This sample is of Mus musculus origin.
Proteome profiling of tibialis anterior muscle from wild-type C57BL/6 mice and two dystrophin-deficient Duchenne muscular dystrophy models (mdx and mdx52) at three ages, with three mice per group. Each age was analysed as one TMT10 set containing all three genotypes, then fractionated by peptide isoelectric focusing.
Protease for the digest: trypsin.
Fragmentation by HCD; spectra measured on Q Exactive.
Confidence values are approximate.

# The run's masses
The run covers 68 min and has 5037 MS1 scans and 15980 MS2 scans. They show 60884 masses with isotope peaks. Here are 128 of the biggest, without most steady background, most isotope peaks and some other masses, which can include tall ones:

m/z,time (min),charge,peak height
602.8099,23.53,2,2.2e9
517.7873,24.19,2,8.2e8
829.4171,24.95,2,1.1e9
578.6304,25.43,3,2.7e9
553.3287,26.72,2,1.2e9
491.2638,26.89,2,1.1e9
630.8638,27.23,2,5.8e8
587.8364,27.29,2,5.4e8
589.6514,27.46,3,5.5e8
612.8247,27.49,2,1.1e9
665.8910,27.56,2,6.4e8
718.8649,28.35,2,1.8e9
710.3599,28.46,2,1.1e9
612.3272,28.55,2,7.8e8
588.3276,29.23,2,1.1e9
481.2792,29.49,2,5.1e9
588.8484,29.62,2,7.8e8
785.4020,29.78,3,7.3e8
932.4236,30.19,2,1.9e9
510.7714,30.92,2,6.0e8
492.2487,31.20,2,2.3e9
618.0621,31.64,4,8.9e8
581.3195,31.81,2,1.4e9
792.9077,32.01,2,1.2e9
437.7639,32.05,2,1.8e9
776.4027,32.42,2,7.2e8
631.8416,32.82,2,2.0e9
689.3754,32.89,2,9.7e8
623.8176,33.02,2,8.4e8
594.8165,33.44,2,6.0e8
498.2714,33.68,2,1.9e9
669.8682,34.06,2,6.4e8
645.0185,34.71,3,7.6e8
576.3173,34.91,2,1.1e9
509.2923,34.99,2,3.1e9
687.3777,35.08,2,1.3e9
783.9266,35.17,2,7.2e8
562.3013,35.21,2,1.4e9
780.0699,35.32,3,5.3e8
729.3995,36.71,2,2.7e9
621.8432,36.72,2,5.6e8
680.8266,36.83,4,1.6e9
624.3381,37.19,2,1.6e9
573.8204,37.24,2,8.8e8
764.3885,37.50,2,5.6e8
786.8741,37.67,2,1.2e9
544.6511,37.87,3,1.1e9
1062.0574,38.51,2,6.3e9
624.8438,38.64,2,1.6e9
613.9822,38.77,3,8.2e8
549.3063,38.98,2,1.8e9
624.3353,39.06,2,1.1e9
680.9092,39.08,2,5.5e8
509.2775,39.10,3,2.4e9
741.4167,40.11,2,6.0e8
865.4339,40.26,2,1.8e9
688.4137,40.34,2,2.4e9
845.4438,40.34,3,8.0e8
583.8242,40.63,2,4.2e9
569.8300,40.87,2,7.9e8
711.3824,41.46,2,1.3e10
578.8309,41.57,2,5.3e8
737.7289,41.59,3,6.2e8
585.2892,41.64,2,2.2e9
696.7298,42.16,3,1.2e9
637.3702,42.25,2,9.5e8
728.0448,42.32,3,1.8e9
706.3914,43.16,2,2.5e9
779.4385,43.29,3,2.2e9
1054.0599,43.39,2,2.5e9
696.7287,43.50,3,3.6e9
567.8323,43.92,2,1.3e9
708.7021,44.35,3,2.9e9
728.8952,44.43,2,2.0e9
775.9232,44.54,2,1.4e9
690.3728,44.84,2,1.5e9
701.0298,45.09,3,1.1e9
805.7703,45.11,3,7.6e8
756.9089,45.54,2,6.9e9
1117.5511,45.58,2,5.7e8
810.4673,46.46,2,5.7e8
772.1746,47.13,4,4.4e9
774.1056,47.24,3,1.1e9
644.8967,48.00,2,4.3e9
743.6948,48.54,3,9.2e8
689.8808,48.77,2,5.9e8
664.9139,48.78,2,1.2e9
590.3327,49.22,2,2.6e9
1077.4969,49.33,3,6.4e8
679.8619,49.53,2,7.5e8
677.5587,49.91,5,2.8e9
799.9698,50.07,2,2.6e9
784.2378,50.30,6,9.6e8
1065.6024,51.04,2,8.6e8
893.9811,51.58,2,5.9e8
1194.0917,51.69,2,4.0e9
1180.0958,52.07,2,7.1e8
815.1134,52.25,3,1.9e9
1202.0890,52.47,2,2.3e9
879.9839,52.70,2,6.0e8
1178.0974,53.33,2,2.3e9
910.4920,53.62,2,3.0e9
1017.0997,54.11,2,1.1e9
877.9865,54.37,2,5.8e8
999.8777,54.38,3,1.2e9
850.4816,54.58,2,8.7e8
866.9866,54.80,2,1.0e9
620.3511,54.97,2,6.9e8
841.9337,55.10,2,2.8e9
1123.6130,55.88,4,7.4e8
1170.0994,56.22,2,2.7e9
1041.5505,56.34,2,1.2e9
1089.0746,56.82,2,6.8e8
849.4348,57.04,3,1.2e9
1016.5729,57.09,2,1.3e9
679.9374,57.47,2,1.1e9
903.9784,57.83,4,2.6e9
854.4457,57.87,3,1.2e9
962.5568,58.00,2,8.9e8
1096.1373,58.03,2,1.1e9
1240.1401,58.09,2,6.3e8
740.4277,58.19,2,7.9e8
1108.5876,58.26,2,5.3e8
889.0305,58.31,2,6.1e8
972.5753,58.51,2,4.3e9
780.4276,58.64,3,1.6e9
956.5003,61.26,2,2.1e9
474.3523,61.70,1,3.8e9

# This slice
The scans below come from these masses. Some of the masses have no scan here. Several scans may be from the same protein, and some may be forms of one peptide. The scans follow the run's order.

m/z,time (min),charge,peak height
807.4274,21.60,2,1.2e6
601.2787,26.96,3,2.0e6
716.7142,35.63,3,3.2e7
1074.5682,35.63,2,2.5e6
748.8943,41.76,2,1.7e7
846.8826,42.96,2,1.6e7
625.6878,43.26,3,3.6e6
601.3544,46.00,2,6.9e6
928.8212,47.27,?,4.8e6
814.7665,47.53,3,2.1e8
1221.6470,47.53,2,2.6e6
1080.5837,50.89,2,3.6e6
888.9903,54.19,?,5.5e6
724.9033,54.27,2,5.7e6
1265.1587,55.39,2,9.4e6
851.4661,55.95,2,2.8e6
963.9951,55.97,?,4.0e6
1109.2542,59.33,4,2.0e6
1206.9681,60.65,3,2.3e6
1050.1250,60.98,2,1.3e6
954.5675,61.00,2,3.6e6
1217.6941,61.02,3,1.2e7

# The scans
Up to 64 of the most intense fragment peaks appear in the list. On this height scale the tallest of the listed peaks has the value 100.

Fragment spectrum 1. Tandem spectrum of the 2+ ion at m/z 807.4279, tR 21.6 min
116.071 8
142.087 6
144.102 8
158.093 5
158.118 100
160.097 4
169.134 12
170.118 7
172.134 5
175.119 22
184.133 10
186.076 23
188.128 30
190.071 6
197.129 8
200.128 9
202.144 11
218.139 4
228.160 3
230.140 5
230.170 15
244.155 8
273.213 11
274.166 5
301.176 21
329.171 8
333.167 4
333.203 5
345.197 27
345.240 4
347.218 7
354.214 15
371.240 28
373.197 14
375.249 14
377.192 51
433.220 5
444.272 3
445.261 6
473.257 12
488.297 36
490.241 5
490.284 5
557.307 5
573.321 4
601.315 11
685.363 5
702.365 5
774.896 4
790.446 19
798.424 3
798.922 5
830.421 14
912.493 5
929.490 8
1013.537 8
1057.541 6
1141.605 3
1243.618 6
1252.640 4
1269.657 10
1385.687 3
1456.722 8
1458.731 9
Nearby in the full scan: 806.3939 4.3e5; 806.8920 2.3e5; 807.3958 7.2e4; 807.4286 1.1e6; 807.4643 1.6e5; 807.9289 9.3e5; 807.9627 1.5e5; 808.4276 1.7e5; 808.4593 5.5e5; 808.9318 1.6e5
Marked peaks: {"175.119": "y1+ +R", "371.240": "y3+ +PV", "557.307": "y5+ +GE", "685.363": "y6+ +Q", "912.493": "y8+ +QV", "1013.537": "y9+ +T", "1141.605": "y10+ +Q", "1269.657": "y11+ +Q", "345.197": "b1+ +(+229.16)-N(+0.98)", "473.257": "b2+ +Q", "601.315": "b3+ +Q", "702.365": "b4+ +T", "830.421": "b5+ +Q", "929.490": "b6+ +V", "1057.541": "b7+ +Q", "1243.618": "b9+ +GE", "158.093": "y1-NH3+", "354.214": "y3-NH3+", "1252.640": "y11-NH3+", "445.261": "a2+", "573.321": "a3+", "798.424": "parent-H2O++", "798.922": "parent-NH3++", "230.170": "intact tag"}
Best hit: (+229.16)-N(+0.98)QQTQVQGEPVR
Certainty: near certain, 99%
Lower-ranked matches: none
Protein: Isoform 3 of Titin (Ttn, A2ASS6-3)

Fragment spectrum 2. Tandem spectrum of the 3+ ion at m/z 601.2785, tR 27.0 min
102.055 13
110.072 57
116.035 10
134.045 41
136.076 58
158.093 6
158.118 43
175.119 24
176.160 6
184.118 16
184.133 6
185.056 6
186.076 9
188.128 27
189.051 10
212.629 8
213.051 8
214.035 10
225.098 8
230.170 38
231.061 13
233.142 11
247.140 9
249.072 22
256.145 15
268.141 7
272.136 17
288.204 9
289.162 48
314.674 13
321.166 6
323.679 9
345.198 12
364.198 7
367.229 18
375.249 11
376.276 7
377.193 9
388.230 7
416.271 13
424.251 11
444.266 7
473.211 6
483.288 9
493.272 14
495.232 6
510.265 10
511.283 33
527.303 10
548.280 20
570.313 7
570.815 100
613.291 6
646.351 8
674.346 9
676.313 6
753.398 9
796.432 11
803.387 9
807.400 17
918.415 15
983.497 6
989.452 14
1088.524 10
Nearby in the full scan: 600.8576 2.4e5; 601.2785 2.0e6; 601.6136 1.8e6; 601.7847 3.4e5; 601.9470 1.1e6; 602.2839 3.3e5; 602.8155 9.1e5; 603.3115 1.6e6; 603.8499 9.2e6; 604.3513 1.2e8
Marked peaks: {"134.045": "y1+ +D", "249.072": "y2+ +D", "367.229": "b1+ +(+229.16)-H", "184.118": "b1++", "424.251": "b2+ +G", "212.629": "b2++", "511.283": "b3+ +S", "256.145": "b3++", "674.346": "b4+ +Y", "803.387": "b5+ +E", "918.415": "b6+ +N(+0.98)", "989.452": "b7+ +A", "495.232": "b7++", "1088.524": "b8+ +V", "613.291": "b9++ +H", "116.035": "y1-H2O+", "231.061": "y2-H2O+", "493.272": "b3-H2O+", "247.140": "b3-H2O++", "676.313": "b11-H2O++", "483.288": "a3+", "646.351": "a4+", "225.098": "internal HS", "102.055": "Imm-E", "110.072": "Imm-H", "136.076": "Imm-Y", "230.170": "intact tag"}
Best hit: (+229.16)-HGSYEN(+0.98)AVHSGALDD
Certainty: near certain, 99%
Lower-ranked matches: none
Protein: T-complex protein 1 subunit alpha (Tcp1, P11983)

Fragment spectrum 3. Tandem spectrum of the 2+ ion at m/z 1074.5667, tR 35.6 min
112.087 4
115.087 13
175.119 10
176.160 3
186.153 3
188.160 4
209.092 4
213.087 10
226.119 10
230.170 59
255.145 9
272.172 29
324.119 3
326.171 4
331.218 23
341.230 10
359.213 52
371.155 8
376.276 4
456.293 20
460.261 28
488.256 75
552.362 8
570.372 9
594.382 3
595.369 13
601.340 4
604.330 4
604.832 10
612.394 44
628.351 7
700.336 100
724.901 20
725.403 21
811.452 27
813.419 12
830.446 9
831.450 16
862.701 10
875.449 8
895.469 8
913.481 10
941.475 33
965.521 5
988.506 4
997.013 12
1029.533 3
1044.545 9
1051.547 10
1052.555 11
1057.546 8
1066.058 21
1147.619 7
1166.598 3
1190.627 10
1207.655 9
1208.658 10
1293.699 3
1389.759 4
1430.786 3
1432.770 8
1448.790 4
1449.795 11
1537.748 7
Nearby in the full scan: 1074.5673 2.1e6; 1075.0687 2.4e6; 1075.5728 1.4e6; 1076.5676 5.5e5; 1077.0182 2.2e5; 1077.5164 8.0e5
Marked peaks: {"175.119": "y1+ +R", "272.172": "y2+ +P", "612.394": "y5+ +ALR", "1207.655": "y11+", "604.330": "y11++", "1448.790": "y13+ +LQ", "724.901": "y13++", "895.469": "y16++ +EPD", "359.213": "b1+ +(+229.16)-E", "488.256": "b2+ +E", "700.336": "b4+ +PD", "813.419": "b5+ +L", "941.475": "b6+ +Q", "1166.598": "b8+ +PQ", "255.145": "y2-NH3+", "595.369": "y5-NH3+", "965.521": "y9-NH3+", "1190.627": "y11-NH3+", "1430.786": "y13-H2O+", "331.218": "a1+", "460.261": "a2+", "913.481": "a6+", "1066.058": "parent-NH3++", "213.087": "internal PD", "226.119": "internal QP", "326.171": "internal PDL", "341.230": "internal ALR", "371.155": "internal PASD", "112.087": "Imm-R-NH3", "230.170": "intact tag", "725.403": "y13++ isotope", "1208.658": "y11+ isotope"}
Best hit: (+229.16)-EEPDLQPQPASDALRPR
Certainty: near certain, 99%
Lower-ranked matches: none
Protein: Striated muscle-specific serine/threonine-protein kinase (Speg, Q62407)

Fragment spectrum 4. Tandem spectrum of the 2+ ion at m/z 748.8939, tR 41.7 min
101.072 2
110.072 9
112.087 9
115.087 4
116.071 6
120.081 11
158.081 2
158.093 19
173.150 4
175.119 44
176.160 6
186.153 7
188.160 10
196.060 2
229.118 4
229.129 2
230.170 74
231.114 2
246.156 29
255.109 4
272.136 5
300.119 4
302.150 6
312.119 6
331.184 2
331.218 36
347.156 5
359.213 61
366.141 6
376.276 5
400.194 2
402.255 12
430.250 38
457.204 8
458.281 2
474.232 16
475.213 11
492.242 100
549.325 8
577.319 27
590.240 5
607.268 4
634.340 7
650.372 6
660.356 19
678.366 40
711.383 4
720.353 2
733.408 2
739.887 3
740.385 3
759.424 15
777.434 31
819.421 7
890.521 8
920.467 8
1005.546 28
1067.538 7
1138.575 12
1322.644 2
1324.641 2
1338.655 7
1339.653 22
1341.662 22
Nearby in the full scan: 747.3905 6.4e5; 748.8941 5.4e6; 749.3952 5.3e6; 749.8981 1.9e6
Marked peaks: {"175.119": "y1+ +R", "246.156": "y2+ +A", "1067.538": "y7+", "1138.575": "y8+ +A", "359.213": "b1+ +(+229.16)-E", "430.250": "b2+ +A", "158.093": "y1-NH3+", "229.129": "y2-NH3+", "331.218": "a1+", "402.255": "a2+", "739.887": "parent-H2O++", "740.385": "parent-NH3++", "112.087": "Imm-R-NH3", "230.170": "intact tag"}
Best hit: (+229.16)-EAEPAK(+229.16)EAR with a calcium ion in place of two protons (+37.947 Da); the site is not settled
Certainty: very likely, 90%
Lower-ranked matches: none
Protein: Nischarin (Nisch, Q80TM9)

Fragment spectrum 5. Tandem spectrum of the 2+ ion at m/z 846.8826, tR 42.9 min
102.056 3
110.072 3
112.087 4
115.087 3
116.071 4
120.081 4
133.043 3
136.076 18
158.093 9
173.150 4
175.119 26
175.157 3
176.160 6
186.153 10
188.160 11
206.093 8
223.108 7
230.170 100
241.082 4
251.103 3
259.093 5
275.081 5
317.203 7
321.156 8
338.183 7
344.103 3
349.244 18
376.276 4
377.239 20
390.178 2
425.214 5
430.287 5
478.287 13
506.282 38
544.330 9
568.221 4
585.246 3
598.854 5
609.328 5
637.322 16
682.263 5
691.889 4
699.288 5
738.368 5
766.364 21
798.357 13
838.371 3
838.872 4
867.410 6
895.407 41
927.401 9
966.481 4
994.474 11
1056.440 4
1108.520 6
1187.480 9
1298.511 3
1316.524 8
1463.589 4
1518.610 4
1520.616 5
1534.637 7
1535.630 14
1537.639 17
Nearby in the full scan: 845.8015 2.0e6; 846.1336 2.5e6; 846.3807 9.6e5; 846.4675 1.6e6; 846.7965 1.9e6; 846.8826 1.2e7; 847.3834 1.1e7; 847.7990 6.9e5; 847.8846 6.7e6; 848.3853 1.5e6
Marked peaks: {"175.119": "y1+ +R", "338.183": "y2+ +Y", "425.214": "y3+ +S", "585.246": "y4+ +C(+57.02)", "699.288": "y5+ +N", "798.357": "y6+ +V", "927.401": "y7+ +E", "1056.440": "y8+ +E", "1187.480": "y9+ +M", "1316.524": "y10+ +E", "377.239": "b1+ +(+229.16)-F", "506.282": "b2+ +E", "637.322": "b3+ +M", "766.364": "b4+ +E", "895.407": "b5+ +E", "994.474": "b6+ +V", "1108.520": "b7+ +N", "158.093": "y1-NH3+", "321.156": "y2-NH3+", "568.221": "y4-NH3+", "682.263": "y5-NH3+", "1298.511": "y10-H2O+", "349.244": "a1+", "478.287": "a2+", "609.328": "a3+", "738.368": "a4+", "867.410": "a5+", "966.481": "a6+", "838.371": "parent-NH3++", "223.108": "internal SY-CO", "241.082": "internal EE-H2O", "251.103": "internal SY", "259.093": "internal EE", "275.081": "internal NC(+57.02)", "102.056": "Imm-E", "112.087": "Imm-R-NH3", "120.081": "Imm-F", "133.043": "Imm-C(cam)", "136.076": "Imm-Y", "230.170": "intact tag", "838.872": "parent-NH3++ isotope"}
Best hit: (+229.16)-FEMEEVNC(+57.02)SYR
Certainty: near certain, 99%
Lower-ranked matches: none
Protein: Isoform 3 of Titin (Ttn, A2ASS6-3)

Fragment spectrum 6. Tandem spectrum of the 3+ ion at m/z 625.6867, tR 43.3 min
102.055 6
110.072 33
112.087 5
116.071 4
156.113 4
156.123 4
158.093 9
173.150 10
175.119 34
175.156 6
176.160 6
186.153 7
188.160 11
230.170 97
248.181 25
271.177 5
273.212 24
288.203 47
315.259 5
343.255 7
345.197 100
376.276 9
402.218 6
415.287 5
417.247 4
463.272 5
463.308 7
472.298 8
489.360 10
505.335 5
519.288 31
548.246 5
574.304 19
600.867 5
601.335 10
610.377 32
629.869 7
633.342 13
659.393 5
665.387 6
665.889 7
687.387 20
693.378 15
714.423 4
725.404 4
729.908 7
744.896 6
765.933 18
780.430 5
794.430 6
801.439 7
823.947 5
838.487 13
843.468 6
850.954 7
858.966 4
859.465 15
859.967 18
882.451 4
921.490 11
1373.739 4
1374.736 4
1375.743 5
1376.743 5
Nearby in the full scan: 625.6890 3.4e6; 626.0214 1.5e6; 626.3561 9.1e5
Marked peaks: {"175.119": "y1+ +R", "288.203": "y2+ +L", "417.247": "y3+ +E", "343.255": "b1+ +(+229.16)-L", "472.298": "b2+ +E", "601.335": "b3+ +E", "714.423": "b4+ +L", "843.468": "b5+ +E", "600.867": "b6++ +K(+229.16)", "665.387": "b7++ +E", "729.908": "b8++ +E", "794.430": "b9++ +E", "158.093": "y1-NH3+", "271.177": "y2-NH3+", "693.378": "y9-H2O++", "315.259": "a1+", "102.055": "Imm-E", "112.087": "Imm-R-NH3", "230.170": "intact tag", "665.889": "b7++ isotope"}
Best hit: (+229.16)-LEELEK(+229.16)EEELR
Certainty: near certain, 99%
Lower-ranked matches: none
Protein: GTP-binding protein 4 (Gtpbp4, Q99ME9)

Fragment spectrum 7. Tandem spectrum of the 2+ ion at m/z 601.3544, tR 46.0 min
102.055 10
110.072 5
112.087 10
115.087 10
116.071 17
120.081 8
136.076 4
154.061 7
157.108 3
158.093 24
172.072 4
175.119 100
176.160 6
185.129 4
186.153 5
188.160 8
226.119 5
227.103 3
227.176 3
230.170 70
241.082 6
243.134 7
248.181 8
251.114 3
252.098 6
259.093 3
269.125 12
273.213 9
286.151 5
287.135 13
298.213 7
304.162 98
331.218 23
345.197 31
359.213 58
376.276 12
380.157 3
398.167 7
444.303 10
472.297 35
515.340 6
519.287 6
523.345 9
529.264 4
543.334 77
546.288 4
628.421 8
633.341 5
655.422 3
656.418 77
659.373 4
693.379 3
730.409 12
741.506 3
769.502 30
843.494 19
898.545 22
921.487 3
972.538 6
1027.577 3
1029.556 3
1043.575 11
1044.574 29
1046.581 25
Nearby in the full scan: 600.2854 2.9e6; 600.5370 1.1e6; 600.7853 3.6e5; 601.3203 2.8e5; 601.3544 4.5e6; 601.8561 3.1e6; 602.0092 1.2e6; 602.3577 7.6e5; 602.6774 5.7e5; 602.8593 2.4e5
Marked peaks: {"175.119": "y1+ +R", "304.162": "y2+ +E", "546.288": "y4+ +LE", "659.373": "y5+ +L", "730.409": "y6+ +A", "843.494": "y7+ +I", "359.213": "b1+ +(+229.16)-E", "472.297": "b2+ +I", "543.334": "b3+ +A", "656.418": "b4+ +L", "769.502": "b5+ +L", "898.545": "b6+ +E", "157.108": "y1-H2O+", "158.093": "y1-NH3+", "286.151": "y2-H2O+", "287.135": "y2-NH3+", "529.264": "y4-NH3+", "331.218": "a1+", "444.303": "a2+", "515.340": "a3+", "628.421": "a4+", "741.506": "a5+", "185.129": "internal IA", "227.176": "internal LL", "241.082": "internal EE-H2O", "243.134": "internal LE", "259.093": "internal EE", "298.213": "internal IAL", "102.055": "Imm-E", "112.087": "Imm-R-NH3", "230.170": "intact tag"}
Best hit: (+229.16)-EIALLEER
Certainty: near certain, 99%
Lower-ranked matches: none
Protein: MAP3K7 C-terminal-like protein (Map3k7cl, P58500)

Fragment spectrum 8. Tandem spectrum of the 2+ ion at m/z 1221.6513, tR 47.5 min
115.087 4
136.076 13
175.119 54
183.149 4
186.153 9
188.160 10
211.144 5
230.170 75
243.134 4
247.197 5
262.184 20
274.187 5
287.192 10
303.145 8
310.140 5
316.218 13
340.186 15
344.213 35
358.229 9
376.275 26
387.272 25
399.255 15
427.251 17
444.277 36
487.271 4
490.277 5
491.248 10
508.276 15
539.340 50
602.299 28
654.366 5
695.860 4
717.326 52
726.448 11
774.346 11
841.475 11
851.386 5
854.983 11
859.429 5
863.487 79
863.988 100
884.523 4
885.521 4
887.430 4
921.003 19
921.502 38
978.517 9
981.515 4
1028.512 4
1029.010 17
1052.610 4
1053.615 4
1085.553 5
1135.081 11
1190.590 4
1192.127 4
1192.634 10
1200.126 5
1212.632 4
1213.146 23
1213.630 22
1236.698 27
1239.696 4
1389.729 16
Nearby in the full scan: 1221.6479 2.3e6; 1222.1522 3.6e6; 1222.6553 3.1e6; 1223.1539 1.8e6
Marked peaks: {"175.119": "y1+ +R", "274.187": "y2+ +V", "387.272": "y3+ +L", "726.448": "y6+ +PLE", "884.523": "y8+ +GT", "1052.610": "y10+ +PA", "1236.698": "y12+ +PS", "863.487": "y16++", "921.003": "y17++ +D", "978.517": "y18++ +D", "287.192": "b1+ +(+229.16)-G", "358.229": "b2+ +A", "487.271": "b3+ +E", "602.299": "b4+ +D", "717.326": "b5+ +D", "774.346": "b6+ +G", "887.430": "b7+ +I", "1028.512": "b18++", "1212.632": "parent-H2O++", "340.186": "internal PLE", "490.277": "internal GIYR", "136.076": "Imm-Y", "230.170": "intact tag", "863.988": "y16++ isotope", "885.521": "y8+ isotope", "921.502": "y17++ isotope", "1053.615": "y10+ isotope"}
Best hit: (+229.16)-GAEDDGIYRPSPAGTPLELVR
Certainty: near certain, 99%
Lower-ranked matches: none
Protein: Striated muscle-specific serine/threonine-protein kinase (Speg, Q62407)

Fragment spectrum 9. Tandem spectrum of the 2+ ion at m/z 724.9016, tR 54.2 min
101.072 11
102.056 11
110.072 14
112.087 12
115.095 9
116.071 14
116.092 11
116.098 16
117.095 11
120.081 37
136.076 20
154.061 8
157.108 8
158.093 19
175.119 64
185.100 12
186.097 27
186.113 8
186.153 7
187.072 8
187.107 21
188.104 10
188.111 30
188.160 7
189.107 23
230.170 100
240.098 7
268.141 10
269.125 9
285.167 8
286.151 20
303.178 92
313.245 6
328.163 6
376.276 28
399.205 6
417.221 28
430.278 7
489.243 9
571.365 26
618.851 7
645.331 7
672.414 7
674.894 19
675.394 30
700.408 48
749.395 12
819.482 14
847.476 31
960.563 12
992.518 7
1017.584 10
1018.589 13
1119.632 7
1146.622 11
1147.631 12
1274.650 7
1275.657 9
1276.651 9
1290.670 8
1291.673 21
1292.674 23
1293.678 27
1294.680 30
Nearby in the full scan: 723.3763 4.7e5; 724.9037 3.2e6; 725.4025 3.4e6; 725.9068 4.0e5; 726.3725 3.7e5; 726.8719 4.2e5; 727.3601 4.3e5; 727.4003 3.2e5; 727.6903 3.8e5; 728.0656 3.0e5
Marked peaks: {"175.119": "y1+ +R", "303.178": "y2+ +Q", "489.243": "y4+ +GE", "749.395": "y6+ +FL", "571.365": "b2+ +(+229.16)-LK(+100.02)", "700.408": "b3+ +E", "847.476": "b4+ +F", "960.563": "b5+ +L", "1017.584": "b6+ +G", "1146.622": "b7+ +E", "157.108": "y1-H2O+", "158.093": "y1-NH3+", "285.167": "y2-H2O+", "286.151": "y2-NH3+", "672.414": "a3+", "819.482": "a4+", "101.072": "Imm-Q", "102.056": "Imm-E", "112.087": "Imm-R-NH3", "120.081": "Imm-F", "230.170": "intact tag", "1147.631": "b7+ isotope"}
Best hit: (+229.16)-LK(+100.02)EFLGEQR
Certainty: very likely, 90%
Lower-ranked matches: none
Protein: Striated muscle-specific serine/threonine-protein kinase (Speg, Q62407)

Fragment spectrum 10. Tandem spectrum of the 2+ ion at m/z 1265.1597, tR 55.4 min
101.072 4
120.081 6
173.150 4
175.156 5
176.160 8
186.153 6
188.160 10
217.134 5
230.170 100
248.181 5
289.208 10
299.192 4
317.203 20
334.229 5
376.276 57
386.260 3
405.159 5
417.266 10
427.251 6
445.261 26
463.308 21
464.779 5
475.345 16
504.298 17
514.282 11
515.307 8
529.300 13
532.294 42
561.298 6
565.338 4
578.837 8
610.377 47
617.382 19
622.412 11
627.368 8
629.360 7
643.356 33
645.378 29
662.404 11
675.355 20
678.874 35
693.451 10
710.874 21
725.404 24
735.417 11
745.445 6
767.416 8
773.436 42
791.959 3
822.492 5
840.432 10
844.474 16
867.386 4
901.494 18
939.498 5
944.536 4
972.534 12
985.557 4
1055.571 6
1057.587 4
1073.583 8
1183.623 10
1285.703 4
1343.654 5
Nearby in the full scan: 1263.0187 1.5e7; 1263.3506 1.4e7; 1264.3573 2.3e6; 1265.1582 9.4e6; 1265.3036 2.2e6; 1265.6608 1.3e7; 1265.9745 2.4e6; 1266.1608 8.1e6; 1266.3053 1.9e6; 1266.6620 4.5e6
Marked peaks: {"376.276": "y1+ +K(+229.16)", "463.308": "y2+ +S", "610.377": "y3+ +F", "725.404": "y4+ +D", "840.432": "y5+ +D", "939.498": "y6+ +V", "1183.623": "y8+ +PF", "1343.654": "y9+ +C(+57.02)", "317.203": "b1+ +(+229.16)-S", "445.261": "b2+ +Q", "532.294": "b3+ +S", "645.378": "b4+ +L", "773.436": "b5+ +Q", "844.474": "b6+ +A", "901.494": "b7+ +G", "972.534": "b8+ +A", "1073.583": "b9+ +T", "427.251": "b2-H2O+", "514.282": "b3-H2O+", "627.368": "b4-H2O+", "1055.571": "b9-H2O+", "289.208": "a1+", "417.266": "a2+", "504.298": "a3+", "617.382": "a4+", "745.445": "a5+", "944.536": "a8+", "405.159": "internal C(+57.02)PF", "101.072": "Imm-Q", "120.081": "Imm-F", "230.170": "intact tag"}
Best hit: (+229.16)-SQSLQAGATIC(+57.02)PFVDDFSK(+229.16)
Certainty: near certain, 99%
Lower-ranked matches: none
Protein: Isoform 3 of Titin (Ttn, A2ASS6-3)

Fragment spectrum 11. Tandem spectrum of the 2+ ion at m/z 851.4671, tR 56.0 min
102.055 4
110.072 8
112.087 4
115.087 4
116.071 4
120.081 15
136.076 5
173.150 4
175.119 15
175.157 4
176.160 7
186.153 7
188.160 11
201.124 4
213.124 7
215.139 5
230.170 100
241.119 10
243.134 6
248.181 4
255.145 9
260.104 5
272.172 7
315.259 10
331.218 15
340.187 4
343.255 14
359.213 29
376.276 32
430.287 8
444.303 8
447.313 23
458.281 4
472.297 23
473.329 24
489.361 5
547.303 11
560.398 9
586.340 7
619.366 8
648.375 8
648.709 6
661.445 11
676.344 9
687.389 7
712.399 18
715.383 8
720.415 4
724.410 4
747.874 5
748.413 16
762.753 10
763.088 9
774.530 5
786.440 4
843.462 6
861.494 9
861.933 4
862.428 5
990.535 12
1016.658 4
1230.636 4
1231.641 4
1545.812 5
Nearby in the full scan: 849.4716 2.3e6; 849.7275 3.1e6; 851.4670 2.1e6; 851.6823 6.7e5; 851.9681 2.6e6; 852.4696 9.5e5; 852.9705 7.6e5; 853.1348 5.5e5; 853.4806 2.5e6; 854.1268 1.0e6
Marked peaks: {"175.119": "y1+ +R", "272.172": "y2+ +P", "712.399": "y6+", "359.213": "b1+ +(+229.16)-E", "472.297": "b2+ +L", "619.366": "b3+ +F", "748.413": "b4+ +E", "861.494": "b5+ +L", "990.535": "b6+ +E", "1230.636": "b8+ +PE(+14.02)", "255.145": "y2-NH3+", "331.218": "a1+", "444.303": "a2+", "720.415": "a4+", "340.187": "internal LEP", "102.055": "Imm-E", "112.087": "Imm-R-NH3", "120.081": "Imm-F", "230.170": "intact tag", "1231.641": "b8+ isotope"}
Best hit: (+229.16)-ELFELEPE(+14.02)VTPR
Certainty: toss-up, 55%
Lower-ranked matches: none
Protein: Isoform 3 of Titin (Ttn, A2ASS6-3), if the peptide is right

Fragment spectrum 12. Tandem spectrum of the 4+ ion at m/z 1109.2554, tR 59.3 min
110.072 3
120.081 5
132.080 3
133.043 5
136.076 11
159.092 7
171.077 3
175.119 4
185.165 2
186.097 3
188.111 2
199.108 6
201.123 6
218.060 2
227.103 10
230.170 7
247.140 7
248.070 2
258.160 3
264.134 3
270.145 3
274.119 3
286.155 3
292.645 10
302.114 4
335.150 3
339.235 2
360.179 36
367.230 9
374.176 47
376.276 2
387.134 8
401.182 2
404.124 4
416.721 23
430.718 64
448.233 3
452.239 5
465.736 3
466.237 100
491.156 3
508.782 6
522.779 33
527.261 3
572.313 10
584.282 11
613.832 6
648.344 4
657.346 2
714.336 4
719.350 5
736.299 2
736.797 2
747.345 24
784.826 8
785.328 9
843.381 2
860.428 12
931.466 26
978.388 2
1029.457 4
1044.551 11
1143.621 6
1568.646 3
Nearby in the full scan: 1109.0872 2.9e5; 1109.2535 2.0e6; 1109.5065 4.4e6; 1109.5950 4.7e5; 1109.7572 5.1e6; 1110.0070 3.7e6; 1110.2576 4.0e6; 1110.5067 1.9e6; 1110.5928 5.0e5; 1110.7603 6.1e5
Marked peaks: {"175.119": "y1+ +R", "335.150": "y2+ +C(+57.02)", "448.233": "y3+ +L", "714.336": "y5+ +EH", "843.381": "y6+ +E", "1029.457": "y7+ +W", "736.299": "y11++", "1568.646": "y12+ +P", "784.826": "y12++", "367.230": "b1+ +(+229.16)-H", "527.261": "b2+ +C(+57.02)", "264.134": "b2++", "584.282": "b3+ +G", "292.645": "b3++", "747.345": "b4+ +Y", "374.176": "b4++", "860.428": "b5+ +L", "430.718": "b5++", "931.466": "b6+ +A", "466.237": "b6++", "1044.551": "b7+ +L", "522.779": "b7++", "1143.621": "b8+ +V", "572.313": "b8++", "613.832": "b9-H2O++", "657.346": "b10-H2O++", "339.235": "a1+", "719.350": "a4+", "199.108": "internal PE-CO", "201.123": "internal VT", "218.060": "internal C(+57.02)G", "227.103": "internal PE", "248.070": "internal SC(+57.02)", "258.160": "internal WV-CO", "274.119": "internal DW-CO", "286.155": "internal WV", "302.114": "internal DW", "387.134": "internal PEC(+57.02)", "401.182": "internal DWV", "404.124": "internal C(+57.02)GAD", "110.072": "Imm-H", "120.081": "Imm-F", "133.043": "Imm-C(cam)", "136.076": "Imm-Y", "159.092": "Imm-W", "230.170": "intact tag", "736.797": "y11++ isotope", "785.328": "y12++ isotope"}
Best hit: (+229.16)-HC(+57.02)GYLALVTSLSC(+57.02)GADWVFIPEC(+57.02)PPDDDWEEHLC(+57.02)R
Certainty: very likely, 90%
Lower-ranked matches: none
Protein: ATP-dependent 6-phosphofructokinase, muscle type (Pfkm, P47857)

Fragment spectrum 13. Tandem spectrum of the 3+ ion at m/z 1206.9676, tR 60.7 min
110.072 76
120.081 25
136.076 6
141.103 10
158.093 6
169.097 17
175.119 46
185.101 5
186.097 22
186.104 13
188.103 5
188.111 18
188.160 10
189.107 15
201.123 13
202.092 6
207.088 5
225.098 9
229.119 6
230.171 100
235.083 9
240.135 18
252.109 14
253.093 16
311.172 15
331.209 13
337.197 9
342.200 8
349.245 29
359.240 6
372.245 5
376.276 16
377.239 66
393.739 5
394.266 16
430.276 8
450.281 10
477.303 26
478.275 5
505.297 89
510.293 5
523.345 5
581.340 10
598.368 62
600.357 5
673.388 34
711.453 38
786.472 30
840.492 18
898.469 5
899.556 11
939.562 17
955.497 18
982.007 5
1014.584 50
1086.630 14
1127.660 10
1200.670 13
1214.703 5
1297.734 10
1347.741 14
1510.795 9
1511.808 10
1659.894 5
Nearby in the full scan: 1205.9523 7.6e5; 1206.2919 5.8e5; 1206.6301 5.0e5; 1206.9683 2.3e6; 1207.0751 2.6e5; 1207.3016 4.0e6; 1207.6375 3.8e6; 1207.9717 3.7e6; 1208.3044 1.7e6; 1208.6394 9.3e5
Marked peaks: {"175.119": "y1+ +R", "359.240": "y3+ +AL", "430.276": "y4+ +A", "598.368": "y6+ +PA", "711.453": "y7+ +L", "840.492": "y8+ +E", "939.562": "y9+ +V", "1086.630": "y10+ +F", "1200.670": "y11+ +N", "1347.741": "y12+ +F", "1510.795": "y13+ +Y", "377.239": "b1+ +(+229.16)-F", "505.297": "b2+ +Q", "673.388": "b4+ +PA", "786.472": "b5+ +L", "899.556": "b6+ +L", "1014.584": "b7+ +D", "1127.660": "b8+ +L", "1214.703": "b9+ +S", "898.469": "b14++", "955.497": "b15++ +N", "158.093": "y1-NH3+", "581.340": "y6-NH3+", "1297.734": "b10-H2O+", "982.007": "b16-H2O++", "349.245": "a1+", "477.303": "a2+", "141.103": "internal PA-CO", "169.097": "internal PA", "201.123": "internal LS", "225.098": "internal DH-CO", "229.119": "internal LD", "240.135": "internal PAA", "252.109": "internal HN", "253.093": "internal DH", "311.172": "internal PAAA", "342.200": "internal LLD", "510.293": "internal PALLD", "110.072": "Imm-H", "120.081": "Imm-F", "136.076": "Imm-Y", "230.171": "intact tag", "1511.808": "y13+ isotope"}
Best hit: (+229.16)-FQPALLDLSTVEDHNAQYFNFVELPAAALR
Certainty: near certain, 99%
Lower-ranked matches: none
Protein: Protein O-linked-mannose beta-1,4-N-acetylglucosaminyltransferase 2 (Pomgnt2, Q8BW41)

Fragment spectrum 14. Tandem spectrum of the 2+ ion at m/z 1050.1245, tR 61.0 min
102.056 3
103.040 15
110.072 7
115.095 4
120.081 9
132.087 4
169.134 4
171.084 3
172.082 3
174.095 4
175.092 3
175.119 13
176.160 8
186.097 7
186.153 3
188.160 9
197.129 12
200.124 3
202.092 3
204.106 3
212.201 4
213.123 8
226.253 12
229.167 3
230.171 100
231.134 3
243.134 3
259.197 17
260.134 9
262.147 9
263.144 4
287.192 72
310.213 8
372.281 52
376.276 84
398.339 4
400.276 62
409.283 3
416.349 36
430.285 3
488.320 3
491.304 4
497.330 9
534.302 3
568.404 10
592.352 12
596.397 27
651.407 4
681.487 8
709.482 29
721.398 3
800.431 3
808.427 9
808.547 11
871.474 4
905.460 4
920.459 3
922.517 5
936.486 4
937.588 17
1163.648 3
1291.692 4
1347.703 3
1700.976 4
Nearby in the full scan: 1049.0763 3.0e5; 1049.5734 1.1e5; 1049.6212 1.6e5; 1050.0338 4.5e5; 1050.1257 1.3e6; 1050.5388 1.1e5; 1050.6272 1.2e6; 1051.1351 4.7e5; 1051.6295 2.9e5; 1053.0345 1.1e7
Marked peaks: {"376.276": "y1+ +K(+229.16)", "491.304": "y2+ +D", "592.352": "y3+ +T", "721.398": "y4+ +E", "808.427": "y5+ +S", "936.486": "y6+ +Q", "1291.692": "y9+ +ELL", "287.192": "b1+ +(+229.16)-G", "400.276": "b2+ +L", "497.330": "b3+ +P", "596.397": "b4+ +V", "709.482": "b5+ +L", "808.547": "b6+ +V", "937.588": "b7+ +E", "259.197": "a1+", "372.281": "a2+", "568.404": "a4+", "681.487": "a5+", "169.134": "internal PV-CO", "197.129": "internal PV", "243.134": "internal EL", "310.213": "internal LPV", "409.283": "internal PVLV", "651.407": "internal PVLVEL", "102.056": "Imm-E", "230.171": "intact tag"}
Best hit: (+229.16)-GLPVLVELLQSETDK(+229.16)
Certainty: near certain, 99%
Lower-ranked matches: none
Protein: Splicing regulator ARVCF (Arvcf, P98203)

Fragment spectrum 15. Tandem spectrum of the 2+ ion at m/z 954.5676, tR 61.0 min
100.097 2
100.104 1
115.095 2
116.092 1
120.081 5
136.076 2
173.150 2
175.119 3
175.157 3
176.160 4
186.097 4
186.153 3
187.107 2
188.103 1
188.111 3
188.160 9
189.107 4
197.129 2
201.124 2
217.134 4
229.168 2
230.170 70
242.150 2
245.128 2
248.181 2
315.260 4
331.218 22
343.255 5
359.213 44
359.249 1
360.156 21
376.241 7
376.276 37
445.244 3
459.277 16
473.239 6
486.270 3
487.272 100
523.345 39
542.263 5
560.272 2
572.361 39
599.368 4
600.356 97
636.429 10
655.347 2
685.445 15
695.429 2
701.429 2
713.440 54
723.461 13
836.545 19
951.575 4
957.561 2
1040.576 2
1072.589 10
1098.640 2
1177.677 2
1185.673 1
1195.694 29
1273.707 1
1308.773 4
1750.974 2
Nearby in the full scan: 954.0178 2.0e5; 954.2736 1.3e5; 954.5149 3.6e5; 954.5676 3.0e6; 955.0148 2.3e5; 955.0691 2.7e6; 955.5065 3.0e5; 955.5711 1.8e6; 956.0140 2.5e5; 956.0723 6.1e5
Marked peaks: {"376.276": "y1+ +K(+229.16)", "523.345": "y2+ +F", "636.429": "y3+ +I", "723.461": "y4+ +S", "836.545": "y5+ +L", "951.575": "y6+ +D", "1098.640": "y7+ +F", "1195.694": "y8+ +P", "1308.773": "y9+ +L", "359.213": "b1+ +(+229.16)-E", "487.272": "b2+ +Q", "600.356": "b3+ +L", "713.440": "b4+ +L", "957.561": "b6+ +PF", "1072.589": "b7+ +D", "1185.673": "b8+ +L", "359.249": "y1-NH3+", "1177.677": "y8-H2O+", "695.429": "b4-H2O+", "331.218": "a1+", "459.277": "a2+", "572.361": "a3+", "685.445": "a4+", "201.124": "internal LS", "217.134": "internal PF-CO", "242.150": "internal QL", "245.128": "internal PF", "360.156": "internal PFD", "473.239": "internal LPFD", "560.272": "internal PFDLS", "120.081": "Imm-F", "230.170": "intact tag"}
Best hit: (+229.16)-EQLLPFDLSIFK(+229.16)
Certainty: near certain, 99%
Lower-ranked matches: none
Protein: Nischarin (Nisch, Q80TM9)

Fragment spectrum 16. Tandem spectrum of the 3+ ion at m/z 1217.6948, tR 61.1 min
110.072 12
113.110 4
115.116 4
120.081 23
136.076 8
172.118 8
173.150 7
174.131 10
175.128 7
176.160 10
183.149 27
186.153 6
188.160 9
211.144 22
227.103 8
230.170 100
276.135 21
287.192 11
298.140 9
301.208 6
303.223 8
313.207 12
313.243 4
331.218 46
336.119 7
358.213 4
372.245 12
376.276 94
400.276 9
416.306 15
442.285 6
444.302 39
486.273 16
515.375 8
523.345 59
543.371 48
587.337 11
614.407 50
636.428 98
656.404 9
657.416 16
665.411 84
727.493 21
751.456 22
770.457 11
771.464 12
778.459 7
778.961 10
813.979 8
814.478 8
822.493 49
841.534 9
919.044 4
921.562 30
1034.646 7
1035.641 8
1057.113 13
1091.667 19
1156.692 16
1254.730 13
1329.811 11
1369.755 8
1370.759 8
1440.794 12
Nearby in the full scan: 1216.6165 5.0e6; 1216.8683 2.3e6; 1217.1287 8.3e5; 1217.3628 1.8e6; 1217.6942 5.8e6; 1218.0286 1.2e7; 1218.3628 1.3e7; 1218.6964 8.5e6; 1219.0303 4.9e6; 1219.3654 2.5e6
Marked peaks: {"376.276": "y1+ +K(+229.16)", "523.345": "y2+ +F", "636.428": "y3+ +L", "751.456": "y4+ +D", "822.493": "y5+ +A", "921.562": "y6+ +V", "1034.646": "y7+ +I", "1091.667": "y8+ +G", "1254.730": "y9+ +Y", "1369.755": "y10+ +D", "1440.794": "y11+ +A", "331.218": "b1+ +(+229.16)-T", "444.302": "b2+ +I", "543.371": "b3+ +V", "614.407": "b4+ +A", "727.493": "b5+ +I", "841.534": "b6+ +N", "657.416": "b8++ +K(+229.16)D", "778.459": "b10++ +P(+15.99)E", "813.979": "b11++ +A", "919.044": "b13++ +PI", "303.223": "a1+", "416.306": "a2+", "515.375": "a3+", "183.149": "internal PI-CO", "211.144": "internal PI", "276.135": "internal FQ", "298.140": "internal EAP", "336.119": "internal DYG", "358.213": "internal PIF", "486.273": "internal PIFQ", "587.337": "internal NK(+229.16)D", "120.081": "Imm-F", "136.076": "Imm-Y", "230.170": "intact tag", "778.961": "b10++ isotope", "814.478": "b11++ isotope", "1035.641": "y7+ isotope", "1370.759": "y10+ isotope"}
Best hit: (+229.16)-TIVAINK(+229.16)DP(+15.99)EAPIFQVADYGIVADLFK(+229.16)
Certainty: toss-up, 40%
Lower-ranked matches: none
Protein: Electron transfer flavoprotein subunit alpha, mitochondrial (Etfa, Q99LC5), if the peptide is right

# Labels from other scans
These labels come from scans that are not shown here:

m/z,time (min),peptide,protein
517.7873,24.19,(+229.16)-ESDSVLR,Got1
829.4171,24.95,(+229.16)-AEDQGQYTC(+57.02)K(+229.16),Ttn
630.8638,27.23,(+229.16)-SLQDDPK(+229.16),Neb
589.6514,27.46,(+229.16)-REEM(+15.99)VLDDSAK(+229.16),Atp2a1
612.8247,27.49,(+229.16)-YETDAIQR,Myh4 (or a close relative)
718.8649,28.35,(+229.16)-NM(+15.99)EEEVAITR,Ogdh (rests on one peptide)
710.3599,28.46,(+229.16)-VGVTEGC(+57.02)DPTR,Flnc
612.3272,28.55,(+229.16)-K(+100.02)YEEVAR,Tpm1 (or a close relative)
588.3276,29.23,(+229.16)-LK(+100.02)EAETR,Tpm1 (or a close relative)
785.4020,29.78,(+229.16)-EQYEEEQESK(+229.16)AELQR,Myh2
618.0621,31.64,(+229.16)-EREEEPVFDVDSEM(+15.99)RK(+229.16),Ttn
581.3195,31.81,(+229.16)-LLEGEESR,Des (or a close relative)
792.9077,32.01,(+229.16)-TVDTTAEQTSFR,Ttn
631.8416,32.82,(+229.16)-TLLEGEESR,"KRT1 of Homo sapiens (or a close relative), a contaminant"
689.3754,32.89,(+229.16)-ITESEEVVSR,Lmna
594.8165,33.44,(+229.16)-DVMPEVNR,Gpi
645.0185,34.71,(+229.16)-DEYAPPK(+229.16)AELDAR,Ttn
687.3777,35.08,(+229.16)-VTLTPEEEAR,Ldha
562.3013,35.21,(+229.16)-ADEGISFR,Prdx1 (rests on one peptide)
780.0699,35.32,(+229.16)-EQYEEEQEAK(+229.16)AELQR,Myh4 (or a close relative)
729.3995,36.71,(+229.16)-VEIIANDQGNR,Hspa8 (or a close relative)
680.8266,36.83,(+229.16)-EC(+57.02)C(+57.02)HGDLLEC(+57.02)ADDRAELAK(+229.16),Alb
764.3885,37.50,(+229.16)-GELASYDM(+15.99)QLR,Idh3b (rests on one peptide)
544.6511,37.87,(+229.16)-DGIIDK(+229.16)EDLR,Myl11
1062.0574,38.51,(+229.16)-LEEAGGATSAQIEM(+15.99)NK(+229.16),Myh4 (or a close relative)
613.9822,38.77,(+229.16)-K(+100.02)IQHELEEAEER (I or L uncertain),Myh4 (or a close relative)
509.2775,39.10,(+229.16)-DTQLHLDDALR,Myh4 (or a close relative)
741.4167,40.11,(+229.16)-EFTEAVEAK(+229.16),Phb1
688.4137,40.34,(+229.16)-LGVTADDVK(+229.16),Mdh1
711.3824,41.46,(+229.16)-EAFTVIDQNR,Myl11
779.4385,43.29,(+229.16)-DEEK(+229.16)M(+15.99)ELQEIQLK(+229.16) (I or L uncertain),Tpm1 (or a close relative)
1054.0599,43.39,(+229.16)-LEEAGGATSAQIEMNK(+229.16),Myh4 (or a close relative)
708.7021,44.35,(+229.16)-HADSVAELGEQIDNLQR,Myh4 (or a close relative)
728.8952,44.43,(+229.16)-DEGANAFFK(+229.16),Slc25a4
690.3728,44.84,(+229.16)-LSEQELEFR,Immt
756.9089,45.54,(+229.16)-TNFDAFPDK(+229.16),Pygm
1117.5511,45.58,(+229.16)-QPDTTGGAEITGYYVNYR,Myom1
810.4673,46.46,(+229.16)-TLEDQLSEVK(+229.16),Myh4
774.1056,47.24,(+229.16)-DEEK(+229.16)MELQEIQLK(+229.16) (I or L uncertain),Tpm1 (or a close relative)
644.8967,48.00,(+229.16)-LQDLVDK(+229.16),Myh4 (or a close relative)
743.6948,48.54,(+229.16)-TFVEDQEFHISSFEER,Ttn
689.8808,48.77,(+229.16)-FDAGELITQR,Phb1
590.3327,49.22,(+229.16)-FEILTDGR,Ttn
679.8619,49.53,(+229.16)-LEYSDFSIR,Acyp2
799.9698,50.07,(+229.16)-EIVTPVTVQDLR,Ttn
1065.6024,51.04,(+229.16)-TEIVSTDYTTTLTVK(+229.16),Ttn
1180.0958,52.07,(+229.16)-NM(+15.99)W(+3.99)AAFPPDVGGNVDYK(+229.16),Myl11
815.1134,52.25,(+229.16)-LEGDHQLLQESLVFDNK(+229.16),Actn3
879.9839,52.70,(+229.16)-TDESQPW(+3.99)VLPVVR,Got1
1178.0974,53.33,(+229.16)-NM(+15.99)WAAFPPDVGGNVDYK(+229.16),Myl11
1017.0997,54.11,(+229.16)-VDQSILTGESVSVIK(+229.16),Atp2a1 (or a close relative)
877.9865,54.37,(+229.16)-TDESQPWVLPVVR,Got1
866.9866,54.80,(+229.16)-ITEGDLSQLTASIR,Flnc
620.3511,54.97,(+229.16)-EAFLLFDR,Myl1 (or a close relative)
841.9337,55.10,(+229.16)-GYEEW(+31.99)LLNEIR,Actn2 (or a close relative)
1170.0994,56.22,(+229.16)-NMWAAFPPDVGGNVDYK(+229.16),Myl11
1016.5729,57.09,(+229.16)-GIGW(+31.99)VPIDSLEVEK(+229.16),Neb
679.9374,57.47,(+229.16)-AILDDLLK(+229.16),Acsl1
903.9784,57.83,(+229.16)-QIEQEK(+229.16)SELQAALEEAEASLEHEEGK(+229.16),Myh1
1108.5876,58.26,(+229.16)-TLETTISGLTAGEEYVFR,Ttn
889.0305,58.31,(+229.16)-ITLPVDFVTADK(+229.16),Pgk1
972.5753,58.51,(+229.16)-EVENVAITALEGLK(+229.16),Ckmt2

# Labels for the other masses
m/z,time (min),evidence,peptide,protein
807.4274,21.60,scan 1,(+229.16)-N(+0.98)QQTQVQGEPVR,Ttn
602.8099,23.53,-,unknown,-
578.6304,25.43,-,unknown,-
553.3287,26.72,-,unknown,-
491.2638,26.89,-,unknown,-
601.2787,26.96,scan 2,(+229.16)-HGSYEN(+0.98)AVHSGALDD,Tcp1
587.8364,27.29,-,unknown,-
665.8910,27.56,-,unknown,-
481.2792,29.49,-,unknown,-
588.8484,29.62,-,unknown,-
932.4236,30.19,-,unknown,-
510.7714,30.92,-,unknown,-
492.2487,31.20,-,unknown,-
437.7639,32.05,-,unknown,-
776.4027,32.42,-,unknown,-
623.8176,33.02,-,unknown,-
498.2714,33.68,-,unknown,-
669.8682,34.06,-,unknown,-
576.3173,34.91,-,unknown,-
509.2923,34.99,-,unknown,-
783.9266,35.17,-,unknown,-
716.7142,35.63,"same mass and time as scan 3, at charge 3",(+229.16)-EEPDLQPQPASDALRPR,Speg
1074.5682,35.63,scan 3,(+229.16)-EEPDLQPQPASDALRPR,Speg
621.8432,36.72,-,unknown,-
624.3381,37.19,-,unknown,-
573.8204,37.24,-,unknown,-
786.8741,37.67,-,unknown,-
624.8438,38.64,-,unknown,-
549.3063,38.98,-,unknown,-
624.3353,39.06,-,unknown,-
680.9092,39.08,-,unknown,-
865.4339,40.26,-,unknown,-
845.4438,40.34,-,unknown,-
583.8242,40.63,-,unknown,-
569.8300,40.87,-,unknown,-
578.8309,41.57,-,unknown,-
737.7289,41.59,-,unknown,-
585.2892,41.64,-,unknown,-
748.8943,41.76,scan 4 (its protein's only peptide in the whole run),"(+229.16)-EAEPAK(+229.16)EAR and a calcium ion in place of two protons (+37.947 Da), position not fixed by the fragments",Nisch (rests on one peptide)
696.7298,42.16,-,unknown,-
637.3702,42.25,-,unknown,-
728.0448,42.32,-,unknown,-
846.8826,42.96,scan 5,(+229.16)-FEMEEVNC(+57.02)SYR,Ttn
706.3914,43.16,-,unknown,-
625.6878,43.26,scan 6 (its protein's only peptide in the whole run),(+229.16)-LEELEK(+229.16)EEELR,Gtpbp4 (rests on one peptide)
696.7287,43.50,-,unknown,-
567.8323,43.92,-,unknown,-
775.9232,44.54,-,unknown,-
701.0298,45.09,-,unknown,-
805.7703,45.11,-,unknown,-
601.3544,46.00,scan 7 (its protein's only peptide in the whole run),(+229.16)-EIALLEER,Map3k7cl (rests on one peptide)
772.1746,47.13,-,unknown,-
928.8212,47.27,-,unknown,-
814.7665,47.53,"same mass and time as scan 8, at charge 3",(+229.16)-GAEDDGIYRPSPAGTPLELVR,Speg
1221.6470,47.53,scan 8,(+229.16)-GAEDDGIYRPSPAGTPLELVR,Speg
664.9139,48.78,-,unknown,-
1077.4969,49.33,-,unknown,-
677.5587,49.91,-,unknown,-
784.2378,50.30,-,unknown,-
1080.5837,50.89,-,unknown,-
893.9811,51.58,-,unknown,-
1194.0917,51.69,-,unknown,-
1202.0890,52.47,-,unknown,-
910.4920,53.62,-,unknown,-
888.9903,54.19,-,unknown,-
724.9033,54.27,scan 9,(+229.16)-LK(+100.02)EFLGEQR,Speg
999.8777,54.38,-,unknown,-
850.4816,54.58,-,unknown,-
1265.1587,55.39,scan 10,(+229.16)-SQSLQAGATIC(+57.02)PFVDDFSK(+229.16),Ttn
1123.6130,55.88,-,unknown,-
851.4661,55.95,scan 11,(+229.16)-ELFELEPE(+14.02)VTPR (uncertain),"Ttn, if the peptide is right"
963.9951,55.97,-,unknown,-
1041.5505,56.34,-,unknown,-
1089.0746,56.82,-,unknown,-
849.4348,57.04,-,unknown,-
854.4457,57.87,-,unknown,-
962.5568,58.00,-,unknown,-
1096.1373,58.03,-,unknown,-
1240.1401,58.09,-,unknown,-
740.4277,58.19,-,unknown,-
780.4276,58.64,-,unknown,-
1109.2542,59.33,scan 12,(+229.16)-HC(+57.02)GYLALVTSLSC(+57.02)GADWVFIPEC(+57.02)PPDDDWEEHLC(+57.02)R,Pfkm
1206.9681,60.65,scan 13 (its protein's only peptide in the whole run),(+229.16)-FQPALLDLSTVEDHNAQYFNFVELPAAALR,Pomgnt2 (rests on one peptide)
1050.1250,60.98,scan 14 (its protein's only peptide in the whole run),(+229.16)-GLPVLVELLQSETDK(+229.16),Arvcf (rests on one peptide)
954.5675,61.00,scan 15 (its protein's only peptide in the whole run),(+229.16)-EQLLPFDLSIFK(+229.16),Nisch (rests on one peptide)
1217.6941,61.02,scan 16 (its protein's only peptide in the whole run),(+229.16)-TIVAINK(+229.16)DP(+15.99)EAPIFQVADYGIVADLFK(+229.16) (only a guess),"Etfa, if the peptide is right (rests on one peptide)"
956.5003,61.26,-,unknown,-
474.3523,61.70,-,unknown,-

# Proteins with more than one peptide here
- Scans 1, 5 and 10: 3 peptides of Isoform 3 of Titin (Ttn, A2ASS6-3). These scans cover residues 4161-4171, 4228-4239 and 4323-4341 of its 5508 residues. Scan 11 may belong here too.
- Scans 3, 8 and 9: 3 peptides of Striated muscle-specific serine/threonine-protein kinase (Speg, Q62407). These scans cover residues 284-300, 2369-2389 and 3233-3241 of its 3262 residues.
- Scans 4 and 15: 2 peptides of Nischarin (Nisch, Q80TM9). These scans cover residues 13-21 and 207-218 of its 1593 residues.